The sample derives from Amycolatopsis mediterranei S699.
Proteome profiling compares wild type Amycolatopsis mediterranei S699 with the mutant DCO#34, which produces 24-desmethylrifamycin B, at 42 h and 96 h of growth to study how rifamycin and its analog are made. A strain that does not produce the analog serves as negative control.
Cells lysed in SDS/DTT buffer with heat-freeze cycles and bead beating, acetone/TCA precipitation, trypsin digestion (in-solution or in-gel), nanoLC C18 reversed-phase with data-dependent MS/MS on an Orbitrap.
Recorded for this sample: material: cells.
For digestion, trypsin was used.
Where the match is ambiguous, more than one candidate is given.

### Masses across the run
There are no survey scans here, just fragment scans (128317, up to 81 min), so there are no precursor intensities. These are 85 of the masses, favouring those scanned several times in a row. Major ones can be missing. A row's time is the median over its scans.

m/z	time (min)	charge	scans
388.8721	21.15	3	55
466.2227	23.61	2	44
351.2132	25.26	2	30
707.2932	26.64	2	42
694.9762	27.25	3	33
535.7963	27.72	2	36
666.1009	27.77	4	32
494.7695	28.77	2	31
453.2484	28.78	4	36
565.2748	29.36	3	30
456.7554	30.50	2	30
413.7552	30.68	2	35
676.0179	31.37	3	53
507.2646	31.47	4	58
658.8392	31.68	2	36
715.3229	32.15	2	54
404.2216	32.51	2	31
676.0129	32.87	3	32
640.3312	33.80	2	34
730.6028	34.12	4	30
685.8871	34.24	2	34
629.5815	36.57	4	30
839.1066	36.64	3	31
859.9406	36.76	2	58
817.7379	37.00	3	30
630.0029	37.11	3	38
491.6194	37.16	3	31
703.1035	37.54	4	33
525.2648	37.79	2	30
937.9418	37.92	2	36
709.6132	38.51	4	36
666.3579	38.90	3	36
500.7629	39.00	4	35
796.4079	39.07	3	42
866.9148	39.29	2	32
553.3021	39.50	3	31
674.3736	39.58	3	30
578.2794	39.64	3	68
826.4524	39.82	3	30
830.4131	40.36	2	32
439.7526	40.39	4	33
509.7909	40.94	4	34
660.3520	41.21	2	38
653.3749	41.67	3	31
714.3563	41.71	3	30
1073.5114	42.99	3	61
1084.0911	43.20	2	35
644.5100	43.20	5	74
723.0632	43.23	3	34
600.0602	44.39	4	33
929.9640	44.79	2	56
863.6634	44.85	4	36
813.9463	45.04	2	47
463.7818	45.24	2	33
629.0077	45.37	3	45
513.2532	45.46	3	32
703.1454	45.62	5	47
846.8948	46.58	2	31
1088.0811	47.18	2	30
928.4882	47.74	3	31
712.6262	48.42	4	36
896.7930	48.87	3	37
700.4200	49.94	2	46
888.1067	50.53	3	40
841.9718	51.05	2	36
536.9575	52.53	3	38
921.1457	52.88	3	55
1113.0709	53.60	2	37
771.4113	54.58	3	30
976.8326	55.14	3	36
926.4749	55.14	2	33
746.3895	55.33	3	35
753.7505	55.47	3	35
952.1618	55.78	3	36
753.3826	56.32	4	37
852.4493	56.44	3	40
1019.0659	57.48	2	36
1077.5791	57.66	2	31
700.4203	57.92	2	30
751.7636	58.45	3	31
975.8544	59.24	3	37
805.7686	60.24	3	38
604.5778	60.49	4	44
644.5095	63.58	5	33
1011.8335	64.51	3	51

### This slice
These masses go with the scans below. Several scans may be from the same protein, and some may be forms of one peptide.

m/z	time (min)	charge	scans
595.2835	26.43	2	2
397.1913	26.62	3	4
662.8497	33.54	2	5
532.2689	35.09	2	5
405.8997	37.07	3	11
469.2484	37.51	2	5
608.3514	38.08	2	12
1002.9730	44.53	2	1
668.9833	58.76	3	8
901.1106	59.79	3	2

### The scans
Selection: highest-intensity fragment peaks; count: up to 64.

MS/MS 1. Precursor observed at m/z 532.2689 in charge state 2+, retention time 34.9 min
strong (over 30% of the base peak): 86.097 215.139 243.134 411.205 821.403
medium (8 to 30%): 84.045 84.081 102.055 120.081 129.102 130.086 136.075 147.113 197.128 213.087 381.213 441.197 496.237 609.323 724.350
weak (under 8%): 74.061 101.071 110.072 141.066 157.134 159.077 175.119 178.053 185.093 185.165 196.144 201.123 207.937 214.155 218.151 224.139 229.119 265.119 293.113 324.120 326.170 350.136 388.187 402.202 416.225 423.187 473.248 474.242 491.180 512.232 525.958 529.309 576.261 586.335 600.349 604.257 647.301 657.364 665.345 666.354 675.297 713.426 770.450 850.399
Best match: LEPDLDYAK, 99%
What each peak is:
- imm(L/I), 86.097
- a2, 215.139
- y7, 821.403
- y7++, 411.205
- b2, 243.134
- y6, 724.350
- y5, 609.323
- internal PDLD, 441.197
- y1, 147.113
- y3, 381.213
- y1-H2O, 129.102
- internal PD, 213.087
- y4, 496.237
- imm(K-NH3), 84.081
- y1-NH3, 130.086
- imm(E), 102.055
- imm(Y), 136.075
- imm(E-H2O), 84.045
- internal PDLDY, 604.257
- internal PDL, 326.170
- internal PD-CO, 185.093
- internal PDLDYA, 675.297
- y2, 218.151
- internal DYA, 350.136
- y2-NH3, 201.123
- internal DL, 229.119
- y7-H2O++, 402.202

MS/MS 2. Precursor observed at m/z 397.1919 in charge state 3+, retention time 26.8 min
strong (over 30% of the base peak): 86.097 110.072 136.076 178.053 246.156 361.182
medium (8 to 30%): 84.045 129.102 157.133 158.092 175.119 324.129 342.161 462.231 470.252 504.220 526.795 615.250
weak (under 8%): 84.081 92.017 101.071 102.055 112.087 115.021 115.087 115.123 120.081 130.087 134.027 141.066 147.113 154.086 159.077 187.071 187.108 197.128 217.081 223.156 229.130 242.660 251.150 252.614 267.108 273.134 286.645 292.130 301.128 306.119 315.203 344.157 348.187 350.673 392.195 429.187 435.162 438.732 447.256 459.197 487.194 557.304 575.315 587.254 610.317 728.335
Best match: GEHYQLTDAR, 99%
What each peak is:
- y2, 246.156
- imm(L/I), 86.097
- imm(H), 110.072
- imm(Y), 136.076
- y3, 361.182
- y4, 462.231
- y1, 175.119
- imm(E-H2O), 84.045
- b5, 615.250
- b3, 324.129
- y1-NH3, 158.092
- y5, 575.315
- b4, 487.194
- a2, 159.077
- y2-NH3, 229.130
- internal HY, 301.128
- b3-H2O, 306.119
- imm(Q), 101.071
- a4, 459.197
- internal EH, 267.108
- b2, 187.071
- internal HYQ, 429.187
- y5-H2O, 557.304
- internal HY-CO, 273.134
- internal YQ, 292.130
- imm(R-NH3), 112.087
- a5, 587.254
- imm(E), 102.055
- internal TD, 217.081
- y3-NH3, 344.157
- b6, 728.335

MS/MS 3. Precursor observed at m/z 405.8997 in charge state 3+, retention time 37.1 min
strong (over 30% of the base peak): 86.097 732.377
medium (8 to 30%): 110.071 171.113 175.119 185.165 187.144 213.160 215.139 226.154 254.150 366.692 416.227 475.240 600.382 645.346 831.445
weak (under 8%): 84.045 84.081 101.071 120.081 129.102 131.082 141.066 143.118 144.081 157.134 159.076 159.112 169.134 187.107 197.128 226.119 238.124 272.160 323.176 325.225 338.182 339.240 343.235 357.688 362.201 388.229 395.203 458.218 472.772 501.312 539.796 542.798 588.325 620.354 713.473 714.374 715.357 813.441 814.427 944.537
Best match: LGTLVSGIHYR, 99%
What each peak is:
- imm(L/I), 86.097
- y6, 732.377
- b3-H2O, 254.150
- y7, 831.445
- internal TL-CO, 187.144
- internal LV-CO, 185.165
- y3, 475.240
- y5, 645.346
- y6++, 366.692
- imm(H), 110.071
- y7++, 416.227
- b2, 171.113
- y1, 175.119
- internal TL, 215.139
- internal LV, 213.160
- y3++, 238.124
- y2, 338.182
- a2, 143.118
- b3, 272.160
- y6-NH3, 715.357
- y5++, 323.176
- y4, 588.325
- y10-H2O++, 542.798
- internal GT, 159.076
- internal VS-CO, 159.112
- internal VS, 187.107
- y8, 944.537
- y3-NH3, 458.218
- internal GT-CO, 131.082
- y8++, 472.772
- internal GT-H2O, 141.066
- y7-NH3, 814.427
- internal SGIH, 395.203
- y6-H2O, 714.374
- internal TL-H2O, 197.128
- y6-H2O++, 357.688
- y7-H2O, 813.441

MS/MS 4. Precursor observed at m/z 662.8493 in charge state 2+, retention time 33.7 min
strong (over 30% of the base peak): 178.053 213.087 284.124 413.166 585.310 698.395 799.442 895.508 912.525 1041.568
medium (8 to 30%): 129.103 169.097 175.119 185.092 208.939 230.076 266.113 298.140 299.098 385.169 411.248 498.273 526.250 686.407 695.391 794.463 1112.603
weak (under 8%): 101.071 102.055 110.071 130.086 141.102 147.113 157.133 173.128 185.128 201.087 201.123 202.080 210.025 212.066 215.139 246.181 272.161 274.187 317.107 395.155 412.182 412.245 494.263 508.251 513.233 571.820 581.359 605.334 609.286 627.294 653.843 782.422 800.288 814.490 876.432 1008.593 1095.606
Best match: DPAEITLSSHVR, 99%
What each peak is:
- y7, 799.442
- b4, 413.166
- y8, 912.525
- b3, 284.124
- b2, 213.087
- y5, 585.310
- y9, 1041.568
- y6, 698.395
- a2, 185.092
- b5, 526.250
- y1, 175.119
- y10, 1112.603
- y4, 498.273
- internal PAE, 298.140
- b3-H2O, 266.113
- y3, 411.248
- a4, 385.169
- internal PA, 169.097
- b6-H2O, 609.286
- b6, 627.294
- internal IT, 215.139
- y2, 274.187
- internal LS-CO, 173.128
- y7-NH3, 782.422
- internal AE, 201.087
- b4-H2O, 395.155
- y11++, 605.334
- internal LS, 201.123
- internal PA-CO, 141.102
- precursor-H2O++, 653.843
- imm(H), 110.071
- imm(E), 102.055

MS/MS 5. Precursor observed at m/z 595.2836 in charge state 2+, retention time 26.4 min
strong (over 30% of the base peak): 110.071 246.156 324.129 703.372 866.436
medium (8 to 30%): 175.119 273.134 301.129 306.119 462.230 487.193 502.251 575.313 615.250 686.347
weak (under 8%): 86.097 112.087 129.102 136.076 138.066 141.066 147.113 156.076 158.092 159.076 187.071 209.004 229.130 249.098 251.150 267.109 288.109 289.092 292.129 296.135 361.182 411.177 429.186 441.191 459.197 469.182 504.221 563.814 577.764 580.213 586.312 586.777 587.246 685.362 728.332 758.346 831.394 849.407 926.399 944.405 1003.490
Same neutral mass as scan 2, at another charge and at about the same time. The peaks in common include scan 2's b4, b5, b6, y1, y2, y3, y4 and y5.
Best match: GEHYQLTDAR, 99%
What each peak is:
- y2, 246.156
- imm(H), 110.071
- y7, 866.436
- b3, 324.129
- y6, 703.372
- y8++, 502.251
- b3-H2O, 306.119
- y5, 575.313
- y1, 175.119
- internal HY, 301.129
- b4, 487.193
- y4, 462.230
- internal HY-CO, 273.134
- b5, 615.250
- y6-NH3, 686.347
- a4, 459.197
- b8, 944.405
- y6-H2O, 685.362
- y2-NH3, 229.130
- internal EH, 267.109
- b6, 728.332
- y8, 1003.490
- y1-NH3, 158.092
- imm(L/I), 86.097
- internal YQ, 292.129
- a2, 159.076
- y3, 361.182
- internal HYQ, 429.186
- b4-H2O, 469.182
- imm(Y), 136.076
- b2, 187.071
- y7-NH3, 849.407
- internal EH-H2O, 249.098
- a3, 296.135
- b8-H2O, 926.399
- imm(R-NH3), 112.087

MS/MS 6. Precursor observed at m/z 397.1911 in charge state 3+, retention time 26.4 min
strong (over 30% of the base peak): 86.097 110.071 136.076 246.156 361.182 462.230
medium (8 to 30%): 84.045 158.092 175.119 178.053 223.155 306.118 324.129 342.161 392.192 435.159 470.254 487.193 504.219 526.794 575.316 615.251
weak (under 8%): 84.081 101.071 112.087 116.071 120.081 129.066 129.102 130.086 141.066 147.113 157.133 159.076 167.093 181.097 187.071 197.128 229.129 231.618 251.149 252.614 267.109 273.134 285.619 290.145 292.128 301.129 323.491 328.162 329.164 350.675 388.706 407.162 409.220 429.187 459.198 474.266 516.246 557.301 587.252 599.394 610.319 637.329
Same neutral mass as scan 5, in a different charge state and at about the same time. Shared peaks include that scan's b3, b4, b5, y1, y2, y3, y4 and y5.
Best match: GEHYQLTDAR, 99%
What each peak is:
- y2, 246.156
- imm(L/I), 86.097
- imm(H), 110.071
- y3, 361.182
- imm(Y), 136.076
- y4, 462.230
- y1, 175.119
- b3, 324.129
- imm(E-H2O), 84.045
- b5, 615.251
- y5, 575.316
- b4, 487.193
- b3-H2O, 306.118
- y1-NH3, 158.092
- a2, 159.076
- a4, 459.198
- y2-NH3, 229.129
- internal HY, 301.129
- internal YQ, 292.128
- internal HYQ, 429.187
- imm(R-NH3), 112.087
- internal HY-CO, 273.134
- a5, 587.252
- b2, 187.071
- imm(Q), 101.071
- y5-H2O, 557.301
- y3++, 181.097
- internal EH, 267.109
- y4++, 231.618

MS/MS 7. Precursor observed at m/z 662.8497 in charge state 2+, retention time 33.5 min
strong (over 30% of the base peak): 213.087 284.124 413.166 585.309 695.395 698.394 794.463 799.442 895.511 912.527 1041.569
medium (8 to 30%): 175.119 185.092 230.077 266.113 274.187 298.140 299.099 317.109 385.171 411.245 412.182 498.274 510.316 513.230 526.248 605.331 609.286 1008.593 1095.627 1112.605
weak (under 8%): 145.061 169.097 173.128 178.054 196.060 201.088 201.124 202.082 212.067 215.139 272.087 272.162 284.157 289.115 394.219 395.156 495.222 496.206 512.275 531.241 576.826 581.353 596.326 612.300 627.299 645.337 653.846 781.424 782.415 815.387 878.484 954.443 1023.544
Same precursor as scan 4 and at about the same time. Recurring here: that scan's y4, y5, y6, y7, y8, y9, y10 and y11++.
Best match: DPAEITLSSHVR, 99%
What each peak is:
- y7, 799.442
- b4, 413.166
- y8, 912.527
- b3, 284.124
- y9, 1041.569
- y6, 698.394
- y5, 585.309
- b2, 213.087
- a2, 185.092
- y10, 1112.605
- y3, 411.245
- y1, 175.119
- b5, 526.248
- y4, 498.274
- internal PAE, 298.140
- y2, 274.187
- b3-H2O, 266.113
- a4, 385.171
- y11++, 605.331
- b6-H2O, 609.286
- internal PA, 169.097
- internal LS-CO, 173.128
- b6, 627.299
- b4-H2O, 395.156
- precursor-H2O++, 653.846
- internal IT, 215.139
- internal LS, 201.124
- y7-H2O, 781.424
- y7-NH3, 782.415
- y11-H2O++, 596.326
- internal PAEIT, 512.275
- y3-NH3, 394.219
- internal AE, 201.088

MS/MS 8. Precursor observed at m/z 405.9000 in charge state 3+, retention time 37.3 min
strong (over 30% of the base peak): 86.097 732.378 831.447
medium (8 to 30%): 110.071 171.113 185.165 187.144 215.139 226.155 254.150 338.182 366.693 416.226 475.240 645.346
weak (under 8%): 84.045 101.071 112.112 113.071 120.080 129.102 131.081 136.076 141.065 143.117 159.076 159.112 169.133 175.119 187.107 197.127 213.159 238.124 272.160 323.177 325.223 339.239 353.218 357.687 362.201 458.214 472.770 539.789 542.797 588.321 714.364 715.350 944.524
Same precursor as scan 3 and at about the same time. Recurring here: that scan's y5, y5++, y6, y6++, y7, y7++, y8 and y8++.
Best match: LGTLVSGIHYR, 99%
What each peak is:
- imm(L/I), 86.097
- y6, 732.378
- y7, 831.447
- b3-H2O, 254.150
- internal TL-CO, 187.144
- y5, 645.346
- y6++, 366.693
- y3, 475.240
- y7++, 416.226
- internal LV-CO, 185.165
- internal TL, 215.139
- y2, 338.182
- imm(H), 110.071
- b2, 171.113
- y1, 175.119
- a2, 143.117
- y3++, 238.124
- b3, 272.160
- y10-H2O++, 542.797
- y5++, 323.177
- y8, 944.524
- y8++, 472.770
- y4, 588.321
- y6-NH3, 715.350
- internal LV, 213.159
- internal GT, 159.076
- y6-H2O, 714.364
- internal TL-H2O, 197.127
- internal VS-CO, 159.112
- y6-H2O++, 357.687
- y3-NH3, 458.214
- internal GT-CO, 131.081
- internal VS, 187.107
- imm(Y), 136.076
- internal GT-H2O, 141.065

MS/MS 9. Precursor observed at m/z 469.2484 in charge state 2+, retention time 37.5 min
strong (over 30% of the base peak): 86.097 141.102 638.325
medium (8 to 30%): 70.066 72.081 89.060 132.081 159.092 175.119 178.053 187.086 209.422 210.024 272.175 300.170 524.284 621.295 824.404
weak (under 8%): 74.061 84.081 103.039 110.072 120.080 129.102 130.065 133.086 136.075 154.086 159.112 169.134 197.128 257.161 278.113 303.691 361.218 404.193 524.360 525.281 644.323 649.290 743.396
Best match: unidentified

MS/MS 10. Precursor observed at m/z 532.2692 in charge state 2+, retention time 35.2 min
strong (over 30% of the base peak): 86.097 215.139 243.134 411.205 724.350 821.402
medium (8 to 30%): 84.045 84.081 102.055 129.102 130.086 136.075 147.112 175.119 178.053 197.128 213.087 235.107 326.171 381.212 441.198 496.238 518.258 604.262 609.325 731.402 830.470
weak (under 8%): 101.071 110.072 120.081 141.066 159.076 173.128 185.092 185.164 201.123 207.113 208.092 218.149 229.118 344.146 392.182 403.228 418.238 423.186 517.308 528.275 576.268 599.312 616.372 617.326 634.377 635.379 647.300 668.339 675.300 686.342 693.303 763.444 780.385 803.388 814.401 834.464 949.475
The same precursor as scan 1 and at about the same time. The peaks in common include scan 1's y1, y2, y3, y4, y5, y6, y7 and y7++.
Best match: LEPDLDYAK, 99%
What each peak is:
- imm(L/I), 86.097
- a2, 215.139
- y7, 821.402
- y7++, 411.205
- b2, 243.134
- y6, 724.350
- y5, 609.325
- internal PDLD, 441.198
- imm(Y), 136.075
- y3, 381.212
- y1, 147.112
- internal PD, 213.087
- y1-H2O, 129.102
- y4, 496.238
- imm(E), 102.055
- internal PDLDY, 604.262
- imm(K-NH3), 84.081
- y1-NH3, 130.086
- internal PDL, 326.171
- imm(E-H2O), 84.045
- internal PDLDYA, 675.300
- y2, 218.149
- y2-NH3, 201.123
- internal PD-CO, 185.092
- internal DL, 229.118
- internal DLD, 344.146
- internal LDY, 392.182
- y7-H2O, 803.388
Probably mixed in: YAVDVVAATR [z=2] - y1 175.119, b2 235.107, y4 418.238, y5 517.308, y6 616.372, y7 731.402, y8 830.470

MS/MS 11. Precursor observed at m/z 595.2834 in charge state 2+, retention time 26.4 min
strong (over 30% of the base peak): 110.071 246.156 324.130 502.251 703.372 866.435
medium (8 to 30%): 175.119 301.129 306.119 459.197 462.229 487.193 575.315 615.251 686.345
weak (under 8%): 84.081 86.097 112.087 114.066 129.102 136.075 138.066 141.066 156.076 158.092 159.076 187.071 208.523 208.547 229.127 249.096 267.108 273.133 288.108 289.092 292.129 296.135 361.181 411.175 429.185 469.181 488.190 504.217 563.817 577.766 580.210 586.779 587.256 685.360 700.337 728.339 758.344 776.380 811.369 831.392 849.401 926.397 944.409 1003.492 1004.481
Same precursor as scan 5 and at about the same time. The peaks in common include scan 5's y2, y3, y4, y5, y6, y7, y8 and y8++.
Best match: GEHYQLTDAR, 99%
What each peak is:
- y2, 246.156
- y7, 866.435
- imm(H), 110.071
- b3, 324.130
- y6, 703.372
- y8++, 502.251
- b3-H2O, 306.119
- y5, 575.315
- y1, 175.119
- internal HY, 301.129
- b4, 487.193
- y4, 462.229
- b5, 615.251
- y6-NH3, 686.345
- a4, 459.197
- b8, 944.409
- b6, 728.339
- internal HY-CO, 273.133
- y6-H2O, 685.360
- y8, 1003.492
- a2, 159.076
- y3, 361.181
- y1-NH3, 158.092
- internal EH, 267.108
- internal YQ, 292.129
- imm(L/I), 86.097
- internal HYQ, 429.185
- y2-NH3, 229.127
- a3, 296.135
- a6, 700.337
- a5, 587.256
- b2, 187.071
- internal EH-H2O, 249.096
- b4-H2O, 469.181
- imm(R-NH3), 112.087
- imm(Y), 136.075
- b8-H2O, 926.397
- b7-H2O, 811.369

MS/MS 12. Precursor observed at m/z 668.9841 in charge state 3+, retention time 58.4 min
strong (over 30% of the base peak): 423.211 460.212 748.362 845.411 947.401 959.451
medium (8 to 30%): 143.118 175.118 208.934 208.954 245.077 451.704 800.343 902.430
Best match: YAQHWNFVGGPPEEFAR, 90%
What each peak is:
- y9, 959.451
- y7++, 423.211
- y6, 748.362
- y7, 845.411
- b7, 947.401
- y8, 902.430
- y1, 175.118
- b6, 800.343

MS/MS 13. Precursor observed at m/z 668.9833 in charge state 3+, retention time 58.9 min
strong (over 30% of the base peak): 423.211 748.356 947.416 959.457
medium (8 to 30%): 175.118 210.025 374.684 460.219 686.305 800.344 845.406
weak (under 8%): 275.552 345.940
Same precursor as scan 12 and at about the same time. Shared peaks include scan 12's b6, b7, y1, y6, y7, y7++ and y9.
Best match: YAQHWNFVGGPPEEFAR, 90%
What each peak is:
- y9, 959.457
- y6, 748.356
- y7++, 423.211
- b7, 947.416
- y7, 845.406
- b6, 800.344
- y6++, 374.684
- y1, 175.118
- b5, 686.305

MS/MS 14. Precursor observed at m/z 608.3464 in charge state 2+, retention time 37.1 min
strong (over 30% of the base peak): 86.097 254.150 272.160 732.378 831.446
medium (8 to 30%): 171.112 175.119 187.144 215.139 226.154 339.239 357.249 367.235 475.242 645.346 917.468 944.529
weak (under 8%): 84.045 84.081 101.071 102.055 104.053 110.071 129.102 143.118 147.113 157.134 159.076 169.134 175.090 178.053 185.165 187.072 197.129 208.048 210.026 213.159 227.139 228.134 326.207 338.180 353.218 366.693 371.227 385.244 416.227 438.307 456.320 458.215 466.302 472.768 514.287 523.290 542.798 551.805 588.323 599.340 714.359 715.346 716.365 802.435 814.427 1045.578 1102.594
Same neutral mass as scan 8, in a different charge state and at about the same time. The peaks in common include scan 8's y4, y5, y6, y6++, y7, y7++, y8 and y8++.
Best match: LGTLVSGIHYR, 99%
What each peak is:
- y6, 732.378
- y7, 831.446
- imm(L/I), 86.097
- b3, 272.160
- b3-H2O, 254.150
- y5, 645.346
- y8, 944.529
- y1, 175.119
- internal TL-CO, 187.144
- b4-H2O, 367.235
- y3, 475.242
- internal TL, 215.139
- b2, 171.112
- a4, 357.249
- y2, 338.180
- b4, 385.244
- internal LV-CO, 185.165
- y10, 1102.594
- imm(H), 110.071
- internal GTLV, 371.227
- y6++, 366.693
- y7++, 416.227
- y6-NH3, 715.346
- internal GT, 159.076
- y4, 588.323
- internal LV, 213.159
- b5-H2O, 466.302
- y9, 1045.578
- y3-NH3, 458.215
- internal TL-H2O, 197.129
- y9++, 523.290
- y10++, 551.805
- y7-NH3, 814.427
- y9-H2O++, 514.287
- y8++, 472.768
- precursor-H2O++, 599.340
- a2, 143.118
- y10-H2O++, 542.798

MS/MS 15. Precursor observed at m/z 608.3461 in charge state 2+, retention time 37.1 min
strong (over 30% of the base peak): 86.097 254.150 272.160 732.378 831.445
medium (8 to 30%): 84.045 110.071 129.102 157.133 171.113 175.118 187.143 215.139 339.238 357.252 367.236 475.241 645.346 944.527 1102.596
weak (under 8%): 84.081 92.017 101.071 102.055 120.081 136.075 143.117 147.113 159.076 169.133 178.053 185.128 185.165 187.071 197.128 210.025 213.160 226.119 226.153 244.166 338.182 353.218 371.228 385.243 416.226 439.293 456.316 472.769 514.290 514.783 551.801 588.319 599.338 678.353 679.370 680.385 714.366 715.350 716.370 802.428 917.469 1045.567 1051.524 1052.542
The same neutral mass as scan 3, in a different charge state and at about the same time. Shared peaks include that scan's y3, y4, y5, y6, y7, y7++, y8 and y8++.
Best match: LGTLVSGIHYR, 99%
What each peak is:
- y6, 732.378
- y7, 831.445
- imm(L/I), 86.097
- b3, 272.160
- b3-H2O, 254.150
- y5, 645.346
- y8, 944.527
- y1, 175.118
- b4-H2O, 367.236
- internal TL-CO, 187.143
- y10, 1102.596
- y3, 475.241
- b2, 171.113
- imm(H), 110.071
- internal TL, 215.139
- internal LV-CO, 185.165
- internal GTLV, 371.228
- y2, 338.182
- b4, 385.243
- internal GT, 159.076
- imm(Y), 136.075
- y9-H2O++, 514.290
- y8++, 472.769
- a2, 143.117
- y7++, 416.226
- y4, 588.319
- y6-NH3, 715.350
- internal TL-H2O, 197.128
- y10++, 551.801
- y9, 1045.567
- precursor-H2O++, 599.338
- internal LV, 213.160
- y6-H2O, 714.366
- a3, 244.166
- y9-NH3++, 514.783

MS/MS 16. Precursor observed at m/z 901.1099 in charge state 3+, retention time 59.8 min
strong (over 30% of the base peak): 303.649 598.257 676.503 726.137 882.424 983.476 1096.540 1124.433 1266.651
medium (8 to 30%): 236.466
Best match: SDRFEEAC[Carbamidomethyl]EVLVGLLTQETTTFR, 60% / another sequence or form, 40%
What each peak is:
- y8, 983.476
- y7, 882.424
- y11, 1266.651
- b9, 1124.433

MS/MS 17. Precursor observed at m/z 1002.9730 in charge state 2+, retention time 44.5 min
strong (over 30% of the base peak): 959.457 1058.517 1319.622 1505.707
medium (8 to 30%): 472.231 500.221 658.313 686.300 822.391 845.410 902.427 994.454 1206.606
The same neutral mass as scan 12, in a different charge state, but 14 min earlier. Shared peaks include that scan's y7, y8 and y9.
Best match: YAQHWNFVGGPPEEFAR, 90%
What each peak is:
- y9, 959.457
- y12, 1319.622
- y10, 1058.517
- y13, 1505.707
- b4, 500.221
- precursor-NH3++, 994.454
- b5, 686.300
- y7, 845.410
- y8, 902.427

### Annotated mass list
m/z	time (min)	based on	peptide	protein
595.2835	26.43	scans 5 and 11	GEHYQLTDAR	Luciferase-like monooxygenase (A0A9R0U8F8)
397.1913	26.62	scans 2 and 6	GEHYQLTDAR	Luciferase-like monooxygenase (A0A9R0U8F8)
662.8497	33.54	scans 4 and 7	DPAEITLSSHVR	Luciferase-like monooxygenase (A0A9R0U8F8)
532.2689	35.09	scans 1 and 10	LEPDLDYAK	Luciferase-like monooxygenase (A0A9R0U8F8)
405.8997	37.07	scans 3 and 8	LGTLVSGIHYR	Luciferase-like monooxygenase (A0A9R0U8F8)
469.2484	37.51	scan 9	unlabelled	-
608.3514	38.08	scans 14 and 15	LGTLVSGIHYR	Luciferase-like monooxygenase (A0A9R0U8F8)
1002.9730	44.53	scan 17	YAQHWNFVGGPPEEFAR	Luciferase-like monooxygenase (A0A9R0U8F8)
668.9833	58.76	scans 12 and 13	YAQHWNFVGGPPEEFAR	Luciferase-like monooxygenase (A0A9R0U8F8)
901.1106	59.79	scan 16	SDRFEEAC[Carbamidomethyl]EVLVGLLTQETTTFR (uncertain)	Luciferase-like monooxygenase (A0A9R0U8F8), if the peptide is right

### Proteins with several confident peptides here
- Scans 1, 2, 3, 4, 5, 6, 7, 8, 10, 11, 12, 13, 14, 15 and 17: 5 peptides of Luciferase-like monooxygenase (RAM_16130, A0A9R0U8F8). These scans cover residues 72-82, 152-161, 191-207 and 222-242 of its 282 residues. Scan 16 may belong here too.